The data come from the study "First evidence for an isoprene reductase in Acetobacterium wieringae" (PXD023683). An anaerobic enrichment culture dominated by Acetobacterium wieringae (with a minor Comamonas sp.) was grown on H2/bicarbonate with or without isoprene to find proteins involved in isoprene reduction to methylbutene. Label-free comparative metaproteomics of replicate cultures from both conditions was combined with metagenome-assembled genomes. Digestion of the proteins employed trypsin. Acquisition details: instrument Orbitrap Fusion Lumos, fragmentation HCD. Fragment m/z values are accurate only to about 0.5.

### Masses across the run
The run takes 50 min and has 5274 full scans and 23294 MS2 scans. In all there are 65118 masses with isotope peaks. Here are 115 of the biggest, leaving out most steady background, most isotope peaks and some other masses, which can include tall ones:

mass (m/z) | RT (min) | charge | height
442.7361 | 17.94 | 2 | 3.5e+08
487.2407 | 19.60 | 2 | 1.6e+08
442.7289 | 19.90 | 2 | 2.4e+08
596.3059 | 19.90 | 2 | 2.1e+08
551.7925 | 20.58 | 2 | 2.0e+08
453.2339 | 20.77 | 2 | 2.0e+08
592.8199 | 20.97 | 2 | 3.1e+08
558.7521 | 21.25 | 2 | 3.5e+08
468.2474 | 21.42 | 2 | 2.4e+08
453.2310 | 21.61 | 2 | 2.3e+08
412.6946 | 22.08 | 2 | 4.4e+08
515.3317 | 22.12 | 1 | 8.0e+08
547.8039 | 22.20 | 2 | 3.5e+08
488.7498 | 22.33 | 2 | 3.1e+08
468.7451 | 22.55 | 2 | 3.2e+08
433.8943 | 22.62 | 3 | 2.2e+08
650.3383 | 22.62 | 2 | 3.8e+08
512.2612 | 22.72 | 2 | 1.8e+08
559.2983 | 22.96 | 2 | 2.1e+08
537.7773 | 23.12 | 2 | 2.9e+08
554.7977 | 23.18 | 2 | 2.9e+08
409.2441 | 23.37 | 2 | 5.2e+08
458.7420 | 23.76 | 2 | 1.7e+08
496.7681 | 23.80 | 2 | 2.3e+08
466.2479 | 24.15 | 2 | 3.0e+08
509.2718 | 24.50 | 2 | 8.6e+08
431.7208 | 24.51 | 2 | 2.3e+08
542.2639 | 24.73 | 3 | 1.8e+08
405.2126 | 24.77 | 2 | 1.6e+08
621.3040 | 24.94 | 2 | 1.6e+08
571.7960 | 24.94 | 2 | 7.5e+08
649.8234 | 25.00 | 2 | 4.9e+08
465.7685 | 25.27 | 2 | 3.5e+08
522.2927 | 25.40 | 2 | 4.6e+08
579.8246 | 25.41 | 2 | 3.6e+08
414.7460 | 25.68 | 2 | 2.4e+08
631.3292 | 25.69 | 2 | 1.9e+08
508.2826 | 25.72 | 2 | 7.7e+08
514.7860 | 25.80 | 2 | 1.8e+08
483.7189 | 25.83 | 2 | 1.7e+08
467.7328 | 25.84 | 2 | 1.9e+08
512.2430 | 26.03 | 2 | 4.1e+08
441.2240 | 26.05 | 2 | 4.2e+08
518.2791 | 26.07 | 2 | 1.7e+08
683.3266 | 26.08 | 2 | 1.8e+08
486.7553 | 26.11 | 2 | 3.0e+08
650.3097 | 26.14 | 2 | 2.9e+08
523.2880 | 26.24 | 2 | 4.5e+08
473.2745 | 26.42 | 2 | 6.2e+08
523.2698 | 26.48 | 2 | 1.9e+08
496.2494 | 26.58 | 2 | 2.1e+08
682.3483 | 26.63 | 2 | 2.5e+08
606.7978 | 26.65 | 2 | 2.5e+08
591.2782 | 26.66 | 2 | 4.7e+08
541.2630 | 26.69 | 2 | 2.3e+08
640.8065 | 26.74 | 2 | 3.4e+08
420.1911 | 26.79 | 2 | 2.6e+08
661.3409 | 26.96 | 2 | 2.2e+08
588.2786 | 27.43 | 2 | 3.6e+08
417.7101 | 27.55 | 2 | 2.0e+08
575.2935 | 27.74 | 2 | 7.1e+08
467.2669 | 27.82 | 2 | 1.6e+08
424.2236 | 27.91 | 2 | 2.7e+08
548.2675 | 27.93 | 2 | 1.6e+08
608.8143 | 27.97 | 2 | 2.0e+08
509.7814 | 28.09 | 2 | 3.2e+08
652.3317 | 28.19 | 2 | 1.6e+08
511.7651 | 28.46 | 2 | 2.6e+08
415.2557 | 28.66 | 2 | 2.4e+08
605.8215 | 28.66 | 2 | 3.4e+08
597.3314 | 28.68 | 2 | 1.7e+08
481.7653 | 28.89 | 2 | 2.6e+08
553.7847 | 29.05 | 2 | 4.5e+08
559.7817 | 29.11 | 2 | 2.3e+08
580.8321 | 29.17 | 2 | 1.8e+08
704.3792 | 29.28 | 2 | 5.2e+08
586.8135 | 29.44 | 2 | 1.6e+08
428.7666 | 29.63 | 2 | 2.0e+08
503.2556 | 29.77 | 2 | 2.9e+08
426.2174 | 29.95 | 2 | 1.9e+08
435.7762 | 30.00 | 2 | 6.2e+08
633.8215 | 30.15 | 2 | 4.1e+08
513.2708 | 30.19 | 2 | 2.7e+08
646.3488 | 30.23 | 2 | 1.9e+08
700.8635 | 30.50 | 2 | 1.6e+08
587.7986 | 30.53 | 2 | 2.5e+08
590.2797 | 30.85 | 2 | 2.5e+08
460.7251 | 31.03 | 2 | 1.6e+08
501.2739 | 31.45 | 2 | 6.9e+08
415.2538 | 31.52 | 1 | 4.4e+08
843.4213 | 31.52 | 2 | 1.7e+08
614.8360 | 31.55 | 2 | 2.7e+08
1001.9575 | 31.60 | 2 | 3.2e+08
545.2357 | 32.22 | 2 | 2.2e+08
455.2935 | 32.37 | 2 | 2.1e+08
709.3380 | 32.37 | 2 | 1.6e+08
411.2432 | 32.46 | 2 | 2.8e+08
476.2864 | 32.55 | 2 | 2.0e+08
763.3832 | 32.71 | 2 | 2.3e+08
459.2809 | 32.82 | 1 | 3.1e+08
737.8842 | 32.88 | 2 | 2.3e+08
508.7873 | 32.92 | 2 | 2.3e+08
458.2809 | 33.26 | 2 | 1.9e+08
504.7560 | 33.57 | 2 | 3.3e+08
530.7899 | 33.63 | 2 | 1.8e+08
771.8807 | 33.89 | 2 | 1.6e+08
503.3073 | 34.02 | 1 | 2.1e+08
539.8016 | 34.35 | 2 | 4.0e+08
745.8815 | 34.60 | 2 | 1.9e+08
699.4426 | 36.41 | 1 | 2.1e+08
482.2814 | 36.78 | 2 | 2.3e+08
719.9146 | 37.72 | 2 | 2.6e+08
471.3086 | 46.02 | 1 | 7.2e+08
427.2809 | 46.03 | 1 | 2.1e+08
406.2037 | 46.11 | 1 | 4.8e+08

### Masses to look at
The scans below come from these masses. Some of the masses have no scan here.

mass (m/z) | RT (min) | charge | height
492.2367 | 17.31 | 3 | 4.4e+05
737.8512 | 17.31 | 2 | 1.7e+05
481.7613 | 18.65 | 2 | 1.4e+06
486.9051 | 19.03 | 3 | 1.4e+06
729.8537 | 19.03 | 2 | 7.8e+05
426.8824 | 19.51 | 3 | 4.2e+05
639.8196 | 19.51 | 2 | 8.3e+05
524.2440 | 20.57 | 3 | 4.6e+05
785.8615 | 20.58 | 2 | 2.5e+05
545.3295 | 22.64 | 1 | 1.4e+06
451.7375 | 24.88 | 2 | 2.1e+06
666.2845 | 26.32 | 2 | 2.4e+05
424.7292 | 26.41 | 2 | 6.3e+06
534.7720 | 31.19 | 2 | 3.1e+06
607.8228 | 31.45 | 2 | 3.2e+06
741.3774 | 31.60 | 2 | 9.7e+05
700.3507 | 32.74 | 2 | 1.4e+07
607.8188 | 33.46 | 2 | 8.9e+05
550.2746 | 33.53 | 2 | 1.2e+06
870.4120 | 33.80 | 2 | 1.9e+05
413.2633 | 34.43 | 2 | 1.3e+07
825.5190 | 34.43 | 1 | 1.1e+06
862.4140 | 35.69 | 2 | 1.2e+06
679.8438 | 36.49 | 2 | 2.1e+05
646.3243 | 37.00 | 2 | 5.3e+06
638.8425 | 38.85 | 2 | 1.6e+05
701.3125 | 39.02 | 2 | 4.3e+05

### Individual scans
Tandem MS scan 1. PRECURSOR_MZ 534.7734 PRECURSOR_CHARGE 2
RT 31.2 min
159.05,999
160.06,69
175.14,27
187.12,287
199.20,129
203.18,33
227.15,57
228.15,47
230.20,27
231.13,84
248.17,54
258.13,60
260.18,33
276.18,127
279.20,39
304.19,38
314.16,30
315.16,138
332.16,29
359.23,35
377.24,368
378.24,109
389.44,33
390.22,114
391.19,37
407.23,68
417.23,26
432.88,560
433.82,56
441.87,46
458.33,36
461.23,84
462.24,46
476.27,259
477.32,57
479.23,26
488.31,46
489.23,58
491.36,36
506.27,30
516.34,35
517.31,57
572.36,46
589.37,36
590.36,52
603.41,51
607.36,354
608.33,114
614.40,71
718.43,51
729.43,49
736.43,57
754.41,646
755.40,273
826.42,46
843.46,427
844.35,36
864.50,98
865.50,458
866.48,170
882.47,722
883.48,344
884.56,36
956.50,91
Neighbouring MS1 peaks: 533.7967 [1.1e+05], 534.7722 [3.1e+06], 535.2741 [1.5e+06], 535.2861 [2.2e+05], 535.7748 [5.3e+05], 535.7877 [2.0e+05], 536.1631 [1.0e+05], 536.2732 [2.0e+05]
Peak labels: 159.05 is a2, 882.47 is y7, 754.41 is y6, 432.88 is y7-H2O²⁺, 377.24 is y3, 607.36 is y5, 883.48 is y7 M+1, 187.12 is b2, 755.40 is y6 M+1, 476.27 is y4, 315.16 is b3, 276.18 is y2, 608.33 is y5 M+1, 378.24 is y3 M+1, 864.50 is y7-H2O, 258.13 is y2-H2O, 477.32 is y4 M+1, 736.43 is y6-H2O, 590.36 is y5-NH3, 441.87 is y7²⁺, 304.19 is y5²⁺, 589.37 is y5-H2O, 491.36 is y8²⁺, 458.33 is y4-H2O, 359.23 is y3-H2O
Rank 1: SVQFMVTEK 99%

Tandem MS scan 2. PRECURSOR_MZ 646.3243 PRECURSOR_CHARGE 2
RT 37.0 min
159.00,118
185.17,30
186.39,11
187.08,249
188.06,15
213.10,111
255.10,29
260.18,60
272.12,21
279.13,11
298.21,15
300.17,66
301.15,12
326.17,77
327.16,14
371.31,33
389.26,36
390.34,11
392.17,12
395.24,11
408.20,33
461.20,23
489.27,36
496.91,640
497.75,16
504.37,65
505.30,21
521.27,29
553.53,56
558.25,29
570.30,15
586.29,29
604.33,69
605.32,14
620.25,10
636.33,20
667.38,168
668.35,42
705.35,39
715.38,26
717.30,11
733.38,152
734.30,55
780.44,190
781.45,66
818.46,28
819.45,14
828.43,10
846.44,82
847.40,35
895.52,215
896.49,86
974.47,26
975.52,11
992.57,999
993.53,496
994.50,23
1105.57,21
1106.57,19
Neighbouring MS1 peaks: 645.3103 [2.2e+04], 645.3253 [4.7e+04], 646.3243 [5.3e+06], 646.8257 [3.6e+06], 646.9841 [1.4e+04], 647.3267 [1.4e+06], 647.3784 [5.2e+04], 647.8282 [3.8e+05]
Peak labels: 992.57 is y8, 496.91 is y8²⁺, 993.53 is y8 M+1, 187.08 is b2, 895.52 is y7, 780.44 is y6, 667.38 is y5, 159.00 is a2, 896.49 is y7 M+1, 781.45 is y6 M+1, 300.17 is b3, 504.37 is y4, 260.18 is y2, 553.53 is y9²⁺, 668.35 is y5 M+1, 389.26 is y3, 371.31 is y3-H2O, 974.47 is y8-H2O, 1105.57 is y9, 505.30 is y4 M+1, 272.12 is a3, 1106.57 is y9 M+1, 390.34 is y3 M+1
Rank 1: DALPDIYDEIK 99%

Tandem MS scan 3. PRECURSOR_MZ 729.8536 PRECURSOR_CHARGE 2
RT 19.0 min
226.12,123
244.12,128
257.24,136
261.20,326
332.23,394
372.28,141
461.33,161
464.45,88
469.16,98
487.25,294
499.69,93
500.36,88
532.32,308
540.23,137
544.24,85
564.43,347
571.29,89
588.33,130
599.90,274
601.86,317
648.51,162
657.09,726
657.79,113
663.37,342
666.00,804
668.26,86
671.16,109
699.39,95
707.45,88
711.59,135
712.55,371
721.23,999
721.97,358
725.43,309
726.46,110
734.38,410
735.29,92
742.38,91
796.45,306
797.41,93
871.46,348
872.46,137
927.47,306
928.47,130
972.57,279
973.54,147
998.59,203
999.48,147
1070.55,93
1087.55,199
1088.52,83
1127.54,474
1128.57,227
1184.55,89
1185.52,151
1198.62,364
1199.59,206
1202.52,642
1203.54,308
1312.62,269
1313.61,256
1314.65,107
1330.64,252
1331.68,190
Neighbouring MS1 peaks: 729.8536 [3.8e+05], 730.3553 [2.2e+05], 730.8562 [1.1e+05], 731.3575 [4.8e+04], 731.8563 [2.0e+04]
Peak labels: 721.23 is precursor-H2O²⁺, 666.00 is y12²⁺, 657.09 is b12²⁺ or y12-H2O²⁺, 1202.52 is y11, 1127.54 is b10, 734.38 is y7, 332.23 is y3, 1198.62 is b11, 871.46 is y8, 564.43 is b10²⁺, 663.37 is y6, 261.20 is y2, 601.86 is y11²⁺, 725.43 is b6, 532.32 is y5, 1203.54 is y11 M+1, 796.45 is b7, 927.47 is b8, 487.25 is b4, 972.57 is y9, 599.90 is b11²⁺, 1312.62 is b12, 1330.64 is y12, 1128.57 is b10 M+1, 1199.59 is b11 M+1, 998.59 is b9, 1087.55 is y10, 1331.68 is y12 M+1, 461.33 is y4, 1185.52 is y11-NH3, 999.48 is b9 M+1, 973.54 is y9 M+1, 372.28 is b3, 872.46 is y8 M+1, 257.24 is b2, 928.47 is b8 M+1, 588.33 is b5, 244.12 is y2-NH3, 726.46 is b6 M+1, 797.41 is b7 M+1, 735.29 is y7 M+1, 571.29 is b5-NH3, 1184.55 is y11-H2O, 707.45 is b6-H2O, 464.45 is b8²⁺, 544.24 is y10²⁺, 1088.52 is y10 M+1
Rank 1: KKDDTHAMAEANK 99%

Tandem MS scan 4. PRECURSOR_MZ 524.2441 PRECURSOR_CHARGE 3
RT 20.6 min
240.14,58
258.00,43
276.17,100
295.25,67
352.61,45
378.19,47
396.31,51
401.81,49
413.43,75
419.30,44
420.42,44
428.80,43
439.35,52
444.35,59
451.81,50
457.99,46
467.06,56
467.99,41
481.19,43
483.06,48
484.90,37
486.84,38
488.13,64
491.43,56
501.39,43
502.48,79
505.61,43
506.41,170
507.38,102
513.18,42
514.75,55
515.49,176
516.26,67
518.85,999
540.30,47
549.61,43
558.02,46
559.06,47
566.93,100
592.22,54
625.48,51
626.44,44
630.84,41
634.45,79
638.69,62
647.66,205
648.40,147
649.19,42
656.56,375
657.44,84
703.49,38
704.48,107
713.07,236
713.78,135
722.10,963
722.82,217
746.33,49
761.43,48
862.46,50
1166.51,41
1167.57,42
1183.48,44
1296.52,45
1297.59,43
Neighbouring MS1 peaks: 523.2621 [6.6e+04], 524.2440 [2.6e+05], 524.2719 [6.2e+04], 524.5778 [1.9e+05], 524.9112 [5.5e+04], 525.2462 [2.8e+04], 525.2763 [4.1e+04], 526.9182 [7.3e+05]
Peak labels: 722.10 is y11²⁺, 656.56 is y10²⁺, 713.07 is b11²⁺ or y11-H2O²⁺, 648.40 is b10²⁺, 566.93 is b9²⁺, 276.17 is y2, 413.43 is y6²⁺, 592.22 is y9²⁺, 439.35 is y3, 451.81 is b7²⁺, 746.33 is b6, 540.30 is y4, 1183.48 is y9
Rank 1: KMQENDRETYEK 99%

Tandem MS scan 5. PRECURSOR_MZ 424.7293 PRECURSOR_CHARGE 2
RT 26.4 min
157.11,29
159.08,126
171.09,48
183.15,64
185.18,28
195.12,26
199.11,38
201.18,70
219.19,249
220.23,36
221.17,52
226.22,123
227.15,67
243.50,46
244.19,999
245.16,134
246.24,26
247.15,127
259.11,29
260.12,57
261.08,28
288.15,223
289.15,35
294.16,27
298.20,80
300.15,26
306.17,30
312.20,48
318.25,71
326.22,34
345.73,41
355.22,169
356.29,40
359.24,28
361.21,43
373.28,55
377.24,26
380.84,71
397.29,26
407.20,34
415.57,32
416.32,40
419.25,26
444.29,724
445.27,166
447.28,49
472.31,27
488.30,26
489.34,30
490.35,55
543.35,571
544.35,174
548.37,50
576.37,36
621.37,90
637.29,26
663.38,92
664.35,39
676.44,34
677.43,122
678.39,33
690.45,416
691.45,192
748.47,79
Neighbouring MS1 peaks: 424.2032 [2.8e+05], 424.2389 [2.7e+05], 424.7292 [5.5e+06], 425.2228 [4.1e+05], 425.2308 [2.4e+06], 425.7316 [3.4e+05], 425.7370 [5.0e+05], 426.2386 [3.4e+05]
Peak labels: 244.19 is y2, 444.29 is y4, 543.35 is y5, 690.45 is y6, 288.15 is b3-H2O, 691.45 is y6 M+1, 544.35 is y5 M+1, 355.22 is y3-H2O, 445.27 is y4 M+1, 159.08 is b2, 226.22 is y2-H2O, 373.28 is y3, 306.17 is b3
Rank 1: GTFVAEPK 85% / none of these 15%

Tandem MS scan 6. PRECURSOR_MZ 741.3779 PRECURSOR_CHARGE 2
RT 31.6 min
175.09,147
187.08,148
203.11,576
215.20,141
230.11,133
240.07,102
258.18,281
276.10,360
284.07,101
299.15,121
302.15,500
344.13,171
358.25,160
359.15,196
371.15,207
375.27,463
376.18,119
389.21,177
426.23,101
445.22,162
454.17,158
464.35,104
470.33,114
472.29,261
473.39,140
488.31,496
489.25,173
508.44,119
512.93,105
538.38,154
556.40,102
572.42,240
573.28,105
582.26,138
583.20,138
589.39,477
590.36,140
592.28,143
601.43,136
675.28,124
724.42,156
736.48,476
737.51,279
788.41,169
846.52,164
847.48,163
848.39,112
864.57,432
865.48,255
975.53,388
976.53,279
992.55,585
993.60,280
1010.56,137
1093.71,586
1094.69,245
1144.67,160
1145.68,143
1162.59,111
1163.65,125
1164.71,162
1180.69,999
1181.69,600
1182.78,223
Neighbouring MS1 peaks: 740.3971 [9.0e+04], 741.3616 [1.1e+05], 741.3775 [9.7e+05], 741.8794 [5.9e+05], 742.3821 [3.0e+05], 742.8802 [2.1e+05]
Peak labels: 1180.69 is y10, 1181.69 is y10 M+1, 1093.71 is y9, 992.55 is y8, 203.11 is b2, 302.15 is b3, 488.31 is y4, 589.39 is y5, 736.48 is y6, 375.27 is y3, 864.57 is y7, 975.53 is y8-NH3, 276.10 is y2, 258.18 is y2-H2O, 993.60 is y8 M+1, 737.51 is y6 M+1, 472.29 is b5-H2O, 865.48 is y7 M+1, 1094.69 is y9 M+1, 572.42 is y5-NH3, 371.15 is b4-H2O, 389.21 is b4, 489.25 is y4 M+1, 846.52 is y7-H2O, 358.25 is y3-NH3, 175.09 is a2, 590.36 is y5 M+1, 1163.65 is y10-NH3, 376.18 is y3 M+1, 470.33 is y4-H2O, 573.28 is y5-NH3 M+1, 284.07 is b3-H2O
Rank 1: SDVSTQQFTIVEK 99%

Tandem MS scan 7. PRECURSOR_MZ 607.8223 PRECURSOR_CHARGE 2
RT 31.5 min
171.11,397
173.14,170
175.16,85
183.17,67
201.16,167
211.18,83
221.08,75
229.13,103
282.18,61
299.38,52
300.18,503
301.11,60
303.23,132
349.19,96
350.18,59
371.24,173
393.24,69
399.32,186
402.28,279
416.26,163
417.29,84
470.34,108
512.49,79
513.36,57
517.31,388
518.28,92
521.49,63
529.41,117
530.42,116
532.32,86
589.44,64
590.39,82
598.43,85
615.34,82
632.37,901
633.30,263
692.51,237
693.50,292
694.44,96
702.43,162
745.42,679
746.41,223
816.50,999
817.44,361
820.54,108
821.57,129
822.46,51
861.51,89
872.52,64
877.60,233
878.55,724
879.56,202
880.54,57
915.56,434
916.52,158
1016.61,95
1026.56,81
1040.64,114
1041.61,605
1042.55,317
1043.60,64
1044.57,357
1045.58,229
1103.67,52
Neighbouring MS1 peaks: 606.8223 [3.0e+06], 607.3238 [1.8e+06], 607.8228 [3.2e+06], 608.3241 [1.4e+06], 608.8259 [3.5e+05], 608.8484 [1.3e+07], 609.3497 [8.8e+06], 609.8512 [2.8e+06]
Peak labels: 816.50 is y7, 632.37 is y5, 745.42 is y6, 300.18 is b3, 915.56 is y8, 171.11 is b2, 517.31 is y4, 817.44 is y7 M+1, 1044.57 is y9, 402.28 is y3, 633.30 is y5 M+1, 1045.58 is y9 M+1, 746.41 is y6 M+1, 399.32 is b4, 371.24 is a4, 916.52 is y8 M+1, 1040.64 is b10, 470.34 is b5, 518.28 is y4 M+1, 175.16 is y1, 615.34 is y5-NH3, 1026.56 is y9-H2O, 282.18 is b3-H2O
Rank 1: AVEVALN[Deamidated]DLNR 90% / AVEVALNDLN[Deamidated]R 5%

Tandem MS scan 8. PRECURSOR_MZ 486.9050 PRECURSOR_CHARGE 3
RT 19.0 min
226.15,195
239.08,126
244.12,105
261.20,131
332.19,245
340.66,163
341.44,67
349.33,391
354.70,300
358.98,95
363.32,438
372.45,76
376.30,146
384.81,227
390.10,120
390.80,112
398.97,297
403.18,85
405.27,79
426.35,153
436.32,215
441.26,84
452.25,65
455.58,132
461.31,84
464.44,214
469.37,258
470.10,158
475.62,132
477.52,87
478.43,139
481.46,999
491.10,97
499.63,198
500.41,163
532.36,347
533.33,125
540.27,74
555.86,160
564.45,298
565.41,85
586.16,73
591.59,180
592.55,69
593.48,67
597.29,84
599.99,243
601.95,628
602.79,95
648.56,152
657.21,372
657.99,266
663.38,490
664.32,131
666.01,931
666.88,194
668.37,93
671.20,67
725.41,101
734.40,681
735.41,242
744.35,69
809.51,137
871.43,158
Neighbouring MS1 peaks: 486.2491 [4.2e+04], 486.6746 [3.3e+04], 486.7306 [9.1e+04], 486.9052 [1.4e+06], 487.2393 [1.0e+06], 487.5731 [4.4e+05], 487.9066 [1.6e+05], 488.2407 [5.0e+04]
The same neutral mass as scan 3, at another charge and at about the same time. The peaks in common include scan 3's y2, y4, y5, y6, y7, y8, y11²⁺ and y12²⁺.
Peak labels: 666.01 is y12²⁺, 734.40 is y7, 601.95 is y11²⁺, 663.38 is y6, 363.32 is b6²⁺ or y10³⁺, 657.21 is b12²⁺, 532.36 is y5, 564.45 is b10²⁺, 398.97 is b7²⁺, 469.37 is b4-H2O, 332.19 is y3 or y6²⁺, 599.99 is b11²⁺, 735.41 is y7 M+1, 436.32 is y8²⁺, 464.44 is b8²⁺, 871.43 is y8, 261.20 is y2, 664.32 is y6 M+1, 533.33 is y5 M+1, 244.12 is b4²⁺ or y2-NH3, 725.41 is b6, 461.31 is y4, 372.45 is b3
Rank 1: KKDDTHAMAEANK 99%

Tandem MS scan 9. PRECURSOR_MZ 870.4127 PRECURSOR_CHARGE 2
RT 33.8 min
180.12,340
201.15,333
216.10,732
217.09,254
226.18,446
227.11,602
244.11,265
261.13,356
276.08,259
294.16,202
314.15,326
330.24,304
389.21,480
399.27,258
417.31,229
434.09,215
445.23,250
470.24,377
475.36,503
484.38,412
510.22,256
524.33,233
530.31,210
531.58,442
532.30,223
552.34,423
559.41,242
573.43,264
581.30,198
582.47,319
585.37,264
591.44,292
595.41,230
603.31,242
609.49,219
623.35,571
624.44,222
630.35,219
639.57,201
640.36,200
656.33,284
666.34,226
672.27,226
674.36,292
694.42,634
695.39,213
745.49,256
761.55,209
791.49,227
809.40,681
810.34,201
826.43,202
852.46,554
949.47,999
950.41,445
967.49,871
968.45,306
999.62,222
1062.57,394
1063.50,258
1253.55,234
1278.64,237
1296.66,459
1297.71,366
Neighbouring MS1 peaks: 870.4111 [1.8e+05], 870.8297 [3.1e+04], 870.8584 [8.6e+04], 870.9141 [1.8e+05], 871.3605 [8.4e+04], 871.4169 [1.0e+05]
Peak labels: 949.47 is b9-H2O, 967.49 is b9, 809.40 is b7, 694.42 is b6, 623.35 is b5, 389.21 is b3, 1296.66 is b12, 226.18 is y2-H2O, 950.41 is b9-H2O M+1, 552.34 is b4, 1062.57 is b10-H2O, 1297.71 is b12 M+1, 261.13 is b2, 968.45 is b9 M+1, 244.11 is y2, 559.41 is y5, 1278.64 is b12-H2O, 524.33 is a4, 595.41 is a5, 791.49 is b7-H2O, 666.34 is a6, 624.44 is b5 M+1, 695.39 is b6 M+1, 810.34 is b7 M+1
Rank 1: LM[Oxidation]QYAADGTITDISQP 99%

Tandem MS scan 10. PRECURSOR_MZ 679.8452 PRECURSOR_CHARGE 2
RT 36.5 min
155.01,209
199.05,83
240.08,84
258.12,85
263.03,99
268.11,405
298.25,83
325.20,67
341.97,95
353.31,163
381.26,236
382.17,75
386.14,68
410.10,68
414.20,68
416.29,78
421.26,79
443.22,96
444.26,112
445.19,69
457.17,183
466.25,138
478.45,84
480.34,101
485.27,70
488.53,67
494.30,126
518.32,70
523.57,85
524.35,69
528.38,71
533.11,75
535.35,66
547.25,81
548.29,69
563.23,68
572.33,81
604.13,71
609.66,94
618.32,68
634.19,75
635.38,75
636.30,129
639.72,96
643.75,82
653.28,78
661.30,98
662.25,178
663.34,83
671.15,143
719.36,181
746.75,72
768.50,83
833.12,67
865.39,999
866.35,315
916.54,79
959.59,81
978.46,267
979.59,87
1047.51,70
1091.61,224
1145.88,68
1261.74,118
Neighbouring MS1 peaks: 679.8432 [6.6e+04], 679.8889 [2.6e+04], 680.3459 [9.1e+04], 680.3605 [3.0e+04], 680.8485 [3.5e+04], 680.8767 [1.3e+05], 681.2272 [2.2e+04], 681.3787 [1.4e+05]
Peak labels: 865.39 is y7, 268.11 is b3, 866.35 is y7 M+1, 978.46 is y8, 381.26 is b4, 1091.61 is y9, 155.01 is b2, 353.31 is a4, 671.15 is precursor-H2O²⁺, 466.25 is a5, 636.30 is y5-NH3, 494.30 is b5, 1261.74 is y11, 979.59 is y8 M+1, 240.08 is a3, 768.50 is y6, 653.28 is y5, 382.17 is b4 M+1
Rank 1: PGILLPDEDFDK 99%

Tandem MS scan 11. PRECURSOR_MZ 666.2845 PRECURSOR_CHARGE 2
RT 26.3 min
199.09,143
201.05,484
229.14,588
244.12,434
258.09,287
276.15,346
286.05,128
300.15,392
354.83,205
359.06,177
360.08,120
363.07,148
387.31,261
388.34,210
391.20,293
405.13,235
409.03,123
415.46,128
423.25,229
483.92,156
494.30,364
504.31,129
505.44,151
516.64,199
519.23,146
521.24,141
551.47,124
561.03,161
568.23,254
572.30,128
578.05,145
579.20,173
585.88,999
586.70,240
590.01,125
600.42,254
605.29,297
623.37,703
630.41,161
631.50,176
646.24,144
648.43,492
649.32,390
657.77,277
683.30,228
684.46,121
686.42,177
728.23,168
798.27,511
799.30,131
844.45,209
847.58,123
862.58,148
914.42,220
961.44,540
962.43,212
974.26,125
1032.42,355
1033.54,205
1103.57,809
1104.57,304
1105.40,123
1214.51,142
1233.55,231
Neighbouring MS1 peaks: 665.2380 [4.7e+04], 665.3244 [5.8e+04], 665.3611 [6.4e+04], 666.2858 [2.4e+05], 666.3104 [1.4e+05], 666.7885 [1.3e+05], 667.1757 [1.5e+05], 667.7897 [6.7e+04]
Peak labels: 1103.57 is y9, 229.14 is b2, 961.44 is y7, 798.27 is y6, 201.05 is a2, 300.15 is b3, 1032.42 is y8, 276.15 is y2, 1104.57 is y9 M+1, 568.23 is y4, 405.13 is y3, 683.30 is y5, 962.43 is y7 M+1, 1033.54 is y8 M+1, 1214.51 is y10-H2O, 799.30 is y6 M+1, 684.46 is y5 M+1
Rank 1: VEAAYDDYEEK 98%

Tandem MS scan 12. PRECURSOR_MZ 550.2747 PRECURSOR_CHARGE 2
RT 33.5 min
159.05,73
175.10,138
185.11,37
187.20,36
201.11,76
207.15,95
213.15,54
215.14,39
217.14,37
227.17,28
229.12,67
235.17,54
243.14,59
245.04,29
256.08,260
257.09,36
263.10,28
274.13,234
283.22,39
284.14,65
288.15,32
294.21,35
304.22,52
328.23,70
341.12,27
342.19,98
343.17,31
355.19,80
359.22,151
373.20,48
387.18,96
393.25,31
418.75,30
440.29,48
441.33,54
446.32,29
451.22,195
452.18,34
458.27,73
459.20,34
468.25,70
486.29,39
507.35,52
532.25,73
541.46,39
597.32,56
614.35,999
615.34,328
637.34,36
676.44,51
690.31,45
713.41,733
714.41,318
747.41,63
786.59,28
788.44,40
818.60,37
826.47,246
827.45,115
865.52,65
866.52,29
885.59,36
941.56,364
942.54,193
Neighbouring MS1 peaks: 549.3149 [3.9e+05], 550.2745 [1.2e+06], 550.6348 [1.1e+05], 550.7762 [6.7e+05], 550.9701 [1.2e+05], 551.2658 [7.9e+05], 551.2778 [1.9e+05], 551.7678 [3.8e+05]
Peak labels: 614.35 is y4, 713.41 is y5, 941.56 is y7, 615.34 is y4 M+1, 714.41 is y5 M+1, 256.08 is b3-H2O, 826.47 is y6, 274.13 is b3, 451.22 is y3, 942.54 is y7 M+1, 359.22 is a4, 175.10 is y1, 827.45 is y6 M+1, 387.18 is b4, 159.05 is b2, 458.27 is a5, 468.25 is b5-H2O, 597.32 is y4-NH3, 304.22 is y2, 486.29 is b5, 452.18 is y3 M+1
Rank 1: GTDLVYFER 99%

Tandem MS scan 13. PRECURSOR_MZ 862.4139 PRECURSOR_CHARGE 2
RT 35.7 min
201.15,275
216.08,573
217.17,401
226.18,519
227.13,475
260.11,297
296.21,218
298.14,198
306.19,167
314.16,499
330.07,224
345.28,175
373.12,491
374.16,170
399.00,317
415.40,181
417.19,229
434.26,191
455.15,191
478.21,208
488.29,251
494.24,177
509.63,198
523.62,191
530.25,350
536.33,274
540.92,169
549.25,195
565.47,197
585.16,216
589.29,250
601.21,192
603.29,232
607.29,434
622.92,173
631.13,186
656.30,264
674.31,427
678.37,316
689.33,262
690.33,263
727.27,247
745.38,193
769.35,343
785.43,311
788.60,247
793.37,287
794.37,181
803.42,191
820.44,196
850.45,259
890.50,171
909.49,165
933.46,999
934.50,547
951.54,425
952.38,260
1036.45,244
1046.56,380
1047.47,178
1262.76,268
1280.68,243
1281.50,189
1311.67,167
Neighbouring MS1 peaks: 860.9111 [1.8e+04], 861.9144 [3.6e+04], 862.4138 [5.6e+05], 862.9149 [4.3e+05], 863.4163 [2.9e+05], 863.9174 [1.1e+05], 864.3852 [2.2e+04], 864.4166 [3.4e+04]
Against scan 9, this peptide measures about 16.00 Da lighter. Moved by the same mass: that scan's b3 to 373.12, b4 to 536.33, b5 to 607.29, b6 to 678.37, b7 to 793.37.
Peak labels: 933.46 is b9-H2O, 934.50 is b9-H2O M+1, 226.18 is y2-H2O, 314.16 is y3-NH3, 373.12 is b3, 607.29 is b5, 951.54 is b9, 1046.56 is y10, 678.37 is b6, 793.37 is b7, 536.33 is b4, 952.38 is b9 M+1, 850.45 is b8, 589.29 is b5-H2O, 1280.68 is b12, 1281.50 is b12 M+1, 794.37 is b7 M+1, 345.28 is a3, 374.16 is b3 M+1
Rank 1: LMQYAADGTITDISQP 99%

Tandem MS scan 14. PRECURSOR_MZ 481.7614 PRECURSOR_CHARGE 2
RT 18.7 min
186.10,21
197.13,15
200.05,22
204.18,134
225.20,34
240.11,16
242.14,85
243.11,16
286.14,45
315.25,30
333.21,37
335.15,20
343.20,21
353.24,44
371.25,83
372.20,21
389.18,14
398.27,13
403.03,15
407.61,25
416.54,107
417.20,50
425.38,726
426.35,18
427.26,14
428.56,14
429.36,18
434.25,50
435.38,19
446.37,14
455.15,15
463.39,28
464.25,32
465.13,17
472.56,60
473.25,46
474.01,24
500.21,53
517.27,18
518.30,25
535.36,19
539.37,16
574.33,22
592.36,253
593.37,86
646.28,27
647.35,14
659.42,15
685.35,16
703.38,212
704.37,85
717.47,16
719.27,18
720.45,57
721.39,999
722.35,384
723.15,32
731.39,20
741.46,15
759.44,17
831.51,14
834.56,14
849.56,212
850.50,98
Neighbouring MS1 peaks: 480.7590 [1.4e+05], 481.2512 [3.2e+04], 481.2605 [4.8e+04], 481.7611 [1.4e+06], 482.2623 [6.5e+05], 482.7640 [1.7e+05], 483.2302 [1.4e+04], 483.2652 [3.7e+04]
Peak labels: 721.39 is y7, 425.38 is y8²⁺, 722.35 is y7 M+1, 592.36 is y6, 849.56 is y8, 703.38 is y7-H2O, 204.18 is y2, 416.54 is y8-H2O²⁺, 850.50 is y8 M+1, 593.37 is y6 M+1, 242.14 is b2, 371.25 is b3, 434.25 is y4, 417.20 is y4-NH3, 353.24 is b3-H2O, 333.21 is y3, 225.20 is b2-NH3, 315.25 is y3-H2O, 518.30 is y5-NH3, 574.33 is y6-H2O, 343.20 is a3, 186.10 is y2-H2O, 372.20 is b3 M+1, 435.38 is y4 M+1
Rank 1: IKEGTTEGK 99%

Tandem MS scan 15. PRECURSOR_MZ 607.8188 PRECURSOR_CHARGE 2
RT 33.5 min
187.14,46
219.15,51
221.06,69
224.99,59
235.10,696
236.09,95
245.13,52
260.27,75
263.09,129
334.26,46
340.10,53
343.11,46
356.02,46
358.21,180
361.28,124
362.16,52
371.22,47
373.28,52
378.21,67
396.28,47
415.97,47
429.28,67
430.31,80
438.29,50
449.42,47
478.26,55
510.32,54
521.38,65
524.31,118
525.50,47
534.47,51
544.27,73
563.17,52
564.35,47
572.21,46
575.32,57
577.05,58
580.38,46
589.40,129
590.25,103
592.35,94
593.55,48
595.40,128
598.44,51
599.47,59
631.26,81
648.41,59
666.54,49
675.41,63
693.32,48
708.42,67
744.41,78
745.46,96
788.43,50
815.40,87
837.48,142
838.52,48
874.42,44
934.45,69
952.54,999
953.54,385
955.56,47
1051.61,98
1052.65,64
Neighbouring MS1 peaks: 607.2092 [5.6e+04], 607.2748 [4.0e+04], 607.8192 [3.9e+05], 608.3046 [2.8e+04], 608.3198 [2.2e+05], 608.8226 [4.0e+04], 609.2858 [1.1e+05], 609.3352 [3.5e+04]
Peak labels: 952.54 is y8, 235.10 is a2, 953.54 is y8 M+1, 837.48 is y7, 263.09 is b2, 595.40 is y5, 361.28 is y3, 524.31 is y4, 1051.61 is y9, 592.35 is a5, 260.27 is y2, 934.45 is y8-H2O, 378.21 is b3, 708.42 is y6, 1052.65 is y9 M+1, 245.13 is b2-H2O, 838.52 is y7 M+1, 525.50 is y4 M+1, 955.56 is b8
Rank 1: YVDEIAYTLK 99%

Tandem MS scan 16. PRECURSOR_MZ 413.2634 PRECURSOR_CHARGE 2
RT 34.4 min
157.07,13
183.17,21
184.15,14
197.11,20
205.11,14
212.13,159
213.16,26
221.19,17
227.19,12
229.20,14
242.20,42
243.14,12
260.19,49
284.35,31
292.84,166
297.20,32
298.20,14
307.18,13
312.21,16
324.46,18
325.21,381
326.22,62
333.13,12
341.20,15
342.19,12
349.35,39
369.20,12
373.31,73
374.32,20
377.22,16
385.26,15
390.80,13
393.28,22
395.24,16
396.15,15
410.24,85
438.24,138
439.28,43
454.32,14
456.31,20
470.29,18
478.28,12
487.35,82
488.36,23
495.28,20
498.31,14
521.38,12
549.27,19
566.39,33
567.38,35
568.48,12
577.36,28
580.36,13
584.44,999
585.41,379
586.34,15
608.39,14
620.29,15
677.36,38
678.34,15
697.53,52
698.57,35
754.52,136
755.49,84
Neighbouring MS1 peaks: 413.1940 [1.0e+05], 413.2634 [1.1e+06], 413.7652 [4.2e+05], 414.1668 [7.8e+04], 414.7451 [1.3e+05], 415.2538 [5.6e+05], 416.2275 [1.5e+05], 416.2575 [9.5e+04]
Peak labels: 584.44 is y5, 585.41 is y5 M+1, 292.84 is y5²⁺, 754.52 is y7, 755.49 is y7 M+1, 487.35 is y4, 373.31 is y3, 697.53 is y6, 260.19 is y2, 349.35 is y6²⁺, 567.38 is y5-NH3, 566.39 is b6, 488.36 is y4 M+1, 374.32 is y3 M+1, 568.48 is y5-NH3 M+1
Rank 1: AGLPNLLK 95%

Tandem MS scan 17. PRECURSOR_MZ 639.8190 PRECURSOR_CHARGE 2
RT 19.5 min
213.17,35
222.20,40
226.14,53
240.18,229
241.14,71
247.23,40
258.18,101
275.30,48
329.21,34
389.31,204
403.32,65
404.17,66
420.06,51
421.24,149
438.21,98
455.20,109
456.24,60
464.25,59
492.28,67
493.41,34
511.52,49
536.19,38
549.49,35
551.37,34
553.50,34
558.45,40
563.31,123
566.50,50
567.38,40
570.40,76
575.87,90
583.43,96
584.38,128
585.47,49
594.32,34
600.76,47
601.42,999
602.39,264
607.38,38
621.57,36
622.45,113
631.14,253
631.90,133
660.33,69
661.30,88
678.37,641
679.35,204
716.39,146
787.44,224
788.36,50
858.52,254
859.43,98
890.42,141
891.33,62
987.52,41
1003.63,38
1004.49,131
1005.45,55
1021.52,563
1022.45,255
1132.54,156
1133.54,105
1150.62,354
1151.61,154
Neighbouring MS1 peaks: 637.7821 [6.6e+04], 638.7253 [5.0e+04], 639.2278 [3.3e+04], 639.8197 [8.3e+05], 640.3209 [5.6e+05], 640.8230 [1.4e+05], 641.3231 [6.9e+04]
Peak labels: 601.42 is y5, 678.37 is b6, 1021.52 is y9, 1150.62 is y10, 602.39 is y5 M+1, 1022.45 is y9 M+1, 858.52 is y8, 631.14 is precursor-H2O²⁺, 240.18 is b2-H2O, 787.44 is y7, 389.31 is y3, 679.35 is b6 M+1, 1132.54 is b10, 1151.61 is y10 M+1, 421.24 is b3, 716.39 is y6, 890.42 is b8, 1004.49 is b9, 584.38 is y5-NH3, 563.31 is b5, 258.18 is b2, 859.43 is y8 M+1, 583.43 is y5-H2O, 575.87 is y10²⁺, 661.30 is b6-NH3, 660.33 is b6-H2O, 492.28 is b4, 404.17 is b3-NH3, 403.32 is b3-H2O, 891.33 is b8 M+1, 464.25 is a4, 1005.45 is b9 M+1, 788.36 is y7 M+1, 585.47 is y5-NH3 M+1, 275.30 is y2, 987.52 is b9-NH3, 1003.63 is y9-H2O
Rank 1: KEYAADPDNKK 99%

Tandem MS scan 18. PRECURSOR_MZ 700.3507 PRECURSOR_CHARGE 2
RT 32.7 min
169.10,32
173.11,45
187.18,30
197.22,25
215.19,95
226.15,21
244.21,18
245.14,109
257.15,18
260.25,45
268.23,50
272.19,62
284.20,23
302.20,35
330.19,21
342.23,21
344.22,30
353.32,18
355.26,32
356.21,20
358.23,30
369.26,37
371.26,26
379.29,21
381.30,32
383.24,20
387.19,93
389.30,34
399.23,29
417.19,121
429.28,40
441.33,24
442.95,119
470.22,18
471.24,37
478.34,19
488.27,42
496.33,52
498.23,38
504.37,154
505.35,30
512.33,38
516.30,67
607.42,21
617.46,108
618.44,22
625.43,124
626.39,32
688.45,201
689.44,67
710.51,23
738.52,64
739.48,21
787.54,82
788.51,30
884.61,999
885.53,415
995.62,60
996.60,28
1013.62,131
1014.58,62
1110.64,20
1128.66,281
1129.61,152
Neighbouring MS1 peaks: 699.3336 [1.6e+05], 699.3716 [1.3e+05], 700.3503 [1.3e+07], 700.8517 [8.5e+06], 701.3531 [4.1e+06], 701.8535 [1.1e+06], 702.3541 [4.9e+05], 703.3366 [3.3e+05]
Peak labels: 884.61 is y8, 885.53 is y8 M+1, 1128.66 is y10, 688.45 is y6, 504.37 is y4, 1129.61 is y10 M+1, 1013.62 is y9, 442.95 is y8²⁺, 617.46 is y5, 387.19 is b4, 787.54 is y7, 689.44 is y6 M+1, 516.30 is b5, 1014.58 is y9 M+1, 272.19 is b3, 995.62 is y9-H2O, 173.11 is b2, 260.25 is y2, 488.27 is a5, 498.23 is b5-H2O, 369.26 is b4-H2O, 389.30 is y3, 788.51 is y7 M+1, 505.35 is y4 M+1, 371.26 is y3-H2O, 618.44 is y5 M+1, 1110.64 is y10-H2O, 244.21 is a3
Rank 1: GDVDEPVAIDEIK 99%

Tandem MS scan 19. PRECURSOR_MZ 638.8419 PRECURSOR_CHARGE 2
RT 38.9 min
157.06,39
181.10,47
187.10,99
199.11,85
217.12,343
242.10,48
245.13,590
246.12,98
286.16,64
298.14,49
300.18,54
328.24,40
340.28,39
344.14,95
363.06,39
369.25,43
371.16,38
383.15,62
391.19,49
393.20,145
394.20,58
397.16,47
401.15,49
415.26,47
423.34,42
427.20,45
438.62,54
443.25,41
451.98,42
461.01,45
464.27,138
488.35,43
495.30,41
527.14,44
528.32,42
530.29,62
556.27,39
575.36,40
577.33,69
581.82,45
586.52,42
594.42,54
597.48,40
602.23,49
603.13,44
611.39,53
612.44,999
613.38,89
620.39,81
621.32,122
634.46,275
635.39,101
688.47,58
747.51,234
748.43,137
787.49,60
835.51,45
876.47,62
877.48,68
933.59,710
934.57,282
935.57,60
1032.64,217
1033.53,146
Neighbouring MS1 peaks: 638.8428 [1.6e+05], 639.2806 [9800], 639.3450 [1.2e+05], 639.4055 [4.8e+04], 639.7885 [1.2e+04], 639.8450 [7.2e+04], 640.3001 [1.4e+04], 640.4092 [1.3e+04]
Peak labels: 933.59 is y9, 245.13 is b2, 217.12 is a2, 934.57 is y9 M+1, 634.46 is y6, 747.51 is y7, 1032.64 is y10, 1033.53 is y10 M+1, 393.20 is y3, 464.27 is y4, 748.43 is y7 M+1, 635.39 is y6 M+1, 344.14 is b3, 577.33 is y5, 530.29 is b5, 876.47 is y8, 383.15 is b4-H2O, 401.15 is b4
Rank 1: DEVGELGLAFVK 99%

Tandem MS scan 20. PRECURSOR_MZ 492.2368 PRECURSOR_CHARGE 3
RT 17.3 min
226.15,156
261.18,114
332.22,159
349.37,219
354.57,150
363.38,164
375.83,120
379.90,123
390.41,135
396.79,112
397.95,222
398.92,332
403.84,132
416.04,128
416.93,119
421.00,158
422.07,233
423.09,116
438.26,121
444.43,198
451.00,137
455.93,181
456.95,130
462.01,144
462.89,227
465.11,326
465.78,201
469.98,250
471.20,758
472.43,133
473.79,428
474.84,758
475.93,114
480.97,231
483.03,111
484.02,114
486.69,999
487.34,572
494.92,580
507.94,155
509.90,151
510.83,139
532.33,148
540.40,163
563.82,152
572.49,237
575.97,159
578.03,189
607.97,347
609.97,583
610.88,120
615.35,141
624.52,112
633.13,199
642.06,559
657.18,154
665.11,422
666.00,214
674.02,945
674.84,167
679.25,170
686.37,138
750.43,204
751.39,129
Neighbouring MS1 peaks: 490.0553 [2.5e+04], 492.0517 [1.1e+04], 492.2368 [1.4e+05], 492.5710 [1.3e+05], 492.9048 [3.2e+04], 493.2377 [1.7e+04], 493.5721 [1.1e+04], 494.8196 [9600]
Against scan 8, the neutral mass is about 16.00 Da heavier. Recurring here: that scan's b7²⁺, y2 and y5. Shifted by that mass, divided by the ion's charge: scan 8's b10²⁺ to 572.49, b11²⁺ to 607.97, b12²⁺ to 665.11, y6 to 679.25, y7 to 750.43.
Peak labels: 674.02 is y12²⁺, 609.97 is y11²⁺, 494.92 is y9²⁺, 487.34 is b4, 665.11 is b12²⁺, 607.97 is b11²⁺, 398.92 is b7²⁺, 572.49 is b10²⁺, 750.43 is y7, 444.43 is y8²⁺, 679.25 is y6, 363.38 is b6²⁺, 332.22 is y3, 507.94 is b9²⁺, 532.33 is y5, 751.39 is y7 M+1, 375.83 is y7²⁺, 261.18 is y2
Rank 1: KKDDTHAM[Oxidation]AEANK 99%

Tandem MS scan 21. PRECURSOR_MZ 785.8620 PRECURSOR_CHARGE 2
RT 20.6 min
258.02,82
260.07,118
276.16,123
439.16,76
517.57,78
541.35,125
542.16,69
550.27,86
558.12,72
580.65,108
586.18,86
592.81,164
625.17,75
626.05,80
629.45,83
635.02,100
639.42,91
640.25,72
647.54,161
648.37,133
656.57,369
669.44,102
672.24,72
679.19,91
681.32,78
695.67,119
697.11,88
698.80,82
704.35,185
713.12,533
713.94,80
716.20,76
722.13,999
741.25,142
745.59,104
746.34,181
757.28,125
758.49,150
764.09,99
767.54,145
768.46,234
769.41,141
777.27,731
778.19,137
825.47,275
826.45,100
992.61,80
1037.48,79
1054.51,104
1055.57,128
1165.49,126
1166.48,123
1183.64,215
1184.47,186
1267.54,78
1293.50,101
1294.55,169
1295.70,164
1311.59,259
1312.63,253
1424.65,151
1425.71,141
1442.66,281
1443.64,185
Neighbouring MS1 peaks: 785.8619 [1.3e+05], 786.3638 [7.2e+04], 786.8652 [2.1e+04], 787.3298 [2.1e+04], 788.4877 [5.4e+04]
The same neutral mass as scan 4, in a different charge state and at about the same time. Recurring here: scan 4's b6, y2, y3, y9, y10²⁺ and y11²⁺.
Peak labels: 722.13 is y11²⁺, 777.27 is precursor-H2O²⁺, 713.12 is b11²⁺ or y11-H2O²⁺, 656.57 is y10²⁺, 1442.66 is y11, 825.47 is y6, 1311.59 is y10, 1312.63 is y10 M+1, 1183.64 is y9, 1184.47 is y9 M+1, 1443.64 is y11 M+1, 746.34 is b6, 1294.55 is y10-NH3, 1424.65 is b11, 1425.71 is b11 M+1, 276.16 is y2, 260.07 is b2, 1054.51 is y8, 669.44 is y5, 826.45 is y6 M+1, 1037.48 is y8-NH3, 1267.54 is a10, 439.16 is y3
Rank 1: KMQENDRETYEK 99%

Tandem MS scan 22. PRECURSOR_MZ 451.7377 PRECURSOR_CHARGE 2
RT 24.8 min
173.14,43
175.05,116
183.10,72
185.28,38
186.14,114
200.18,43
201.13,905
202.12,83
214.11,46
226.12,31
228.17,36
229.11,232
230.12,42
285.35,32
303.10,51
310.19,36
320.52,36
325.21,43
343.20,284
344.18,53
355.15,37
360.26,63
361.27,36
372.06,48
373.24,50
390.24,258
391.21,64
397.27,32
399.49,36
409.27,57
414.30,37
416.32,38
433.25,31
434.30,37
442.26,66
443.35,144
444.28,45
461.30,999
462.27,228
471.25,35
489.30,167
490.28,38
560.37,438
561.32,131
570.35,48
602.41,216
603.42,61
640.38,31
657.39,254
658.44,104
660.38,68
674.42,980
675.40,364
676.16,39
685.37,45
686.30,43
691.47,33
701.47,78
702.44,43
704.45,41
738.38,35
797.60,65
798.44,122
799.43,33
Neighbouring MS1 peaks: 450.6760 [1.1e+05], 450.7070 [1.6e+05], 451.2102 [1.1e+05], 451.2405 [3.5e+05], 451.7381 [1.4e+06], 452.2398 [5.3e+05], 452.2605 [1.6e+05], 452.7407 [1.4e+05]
Peak labels: 461.30 is y4, 674.42 is y6, 201.13 is a2, 560.37 is y5, 675.40 is y6 M+1, 343.20 is b3, 390.24 is y3, 657.39 is y6-NH3, 229.11 is b2, 462.27 is y4 M+1, 561.32 is y5 M+1, 175.05 is y1, 658.44 is y6-NH3 M+1, 442.26 is b4, 391.21 is y3 M+1, 373.24 is y3-NH3, 325.21 is b3-H2O, 414.30 is a4
Rank 1: DLNVASQR 99%

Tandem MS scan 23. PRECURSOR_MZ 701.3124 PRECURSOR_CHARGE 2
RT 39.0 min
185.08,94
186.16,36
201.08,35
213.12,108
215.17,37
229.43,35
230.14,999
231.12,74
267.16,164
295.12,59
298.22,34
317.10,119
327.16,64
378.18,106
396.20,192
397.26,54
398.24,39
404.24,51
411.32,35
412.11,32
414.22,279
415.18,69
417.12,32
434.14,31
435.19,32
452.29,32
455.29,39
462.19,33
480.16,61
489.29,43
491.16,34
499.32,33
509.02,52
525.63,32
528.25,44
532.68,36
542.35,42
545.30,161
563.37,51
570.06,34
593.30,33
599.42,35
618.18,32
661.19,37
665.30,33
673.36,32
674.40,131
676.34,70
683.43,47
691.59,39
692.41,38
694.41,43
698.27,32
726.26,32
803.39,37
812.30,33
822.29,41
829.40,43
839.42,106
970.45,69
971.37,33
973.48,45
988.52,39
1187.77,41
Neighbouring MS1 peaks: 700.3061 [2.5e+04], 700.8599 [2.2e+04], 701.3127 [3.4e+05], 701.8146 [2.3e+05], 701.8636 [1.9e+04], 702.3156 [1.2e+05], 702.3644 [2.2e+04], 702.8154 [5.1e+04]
Peak labels: 230.14 is y2, 414.22 is y4, 396.20 is b3, 267.16 is a2, 545.30 is y5, 674.40 is y6-H2O, 317.10 is y3, 213.12 is y2-NH3, 378.18 is b3-H2O, 839.42 is b8-H2O, 415.18 is y4 M+1, 970.45 is b9-H2O, 295.12 is b2, 528.25 is y5-NH3, 829.40 is a8, 491.16 is b4-H2O, 971.37 is b9-H2O M+1
Rank 1: MYTLGSGFMPSPN 99%

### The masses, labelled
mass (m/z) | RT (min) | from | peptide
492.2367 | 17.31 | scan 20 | KKDDTHAM[Oxidation]AEANK
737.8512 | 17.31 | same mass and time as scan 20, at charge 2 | KKDDTHAM[Oxidation]AEANK
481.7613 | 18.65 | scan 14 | IKEGTTEGK
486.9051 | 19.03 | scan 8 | KKDDTHAMAEANK
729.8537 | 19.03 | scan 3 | KKDDTHAMAEANK
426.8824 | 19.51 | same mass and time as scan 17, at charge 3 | KEYAADPDNKK
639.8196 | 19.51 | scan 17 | KEYAADPDNKK
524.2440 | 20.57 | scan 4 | KMQENDRETYEK
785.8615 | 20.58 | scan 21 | KMQENDRETYEK
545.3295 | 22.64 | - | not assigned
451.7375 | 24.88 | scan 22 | DLNVASQR
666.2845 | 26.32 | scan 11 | VEAAYDDYEEK
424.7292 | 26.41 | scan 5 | GTFVAEPK
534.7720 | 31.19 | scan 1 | SVQFMVTEK
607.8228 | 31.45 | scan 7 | AVEVALN[Deamidated]DLNR (site uncertain)
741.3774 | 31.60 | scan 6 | SDVSTQQFTIVEK
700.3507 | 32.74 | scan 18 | GDVDEPVAIDEIK
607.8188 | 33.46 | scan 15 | YVDEIAYTLK
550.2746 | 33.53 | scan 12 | GTDLVYFER
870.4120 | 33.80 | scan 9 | LM[Oxidation]QYAADGTITDISQP
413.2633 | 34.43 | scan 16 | AGLPNLLK
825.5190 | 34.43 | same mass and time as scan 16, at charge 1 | AGLPNLLK
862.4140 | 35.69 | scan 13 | LMQYAADGTITDISQP
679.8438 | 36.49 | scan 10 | PGILLPDEDFDK
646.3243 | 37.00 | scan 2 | DALPDIYDEIK
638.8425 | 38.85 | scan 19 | DEVGELGLAFVK
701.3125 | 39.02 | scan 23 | MYTLGSGFMPSPN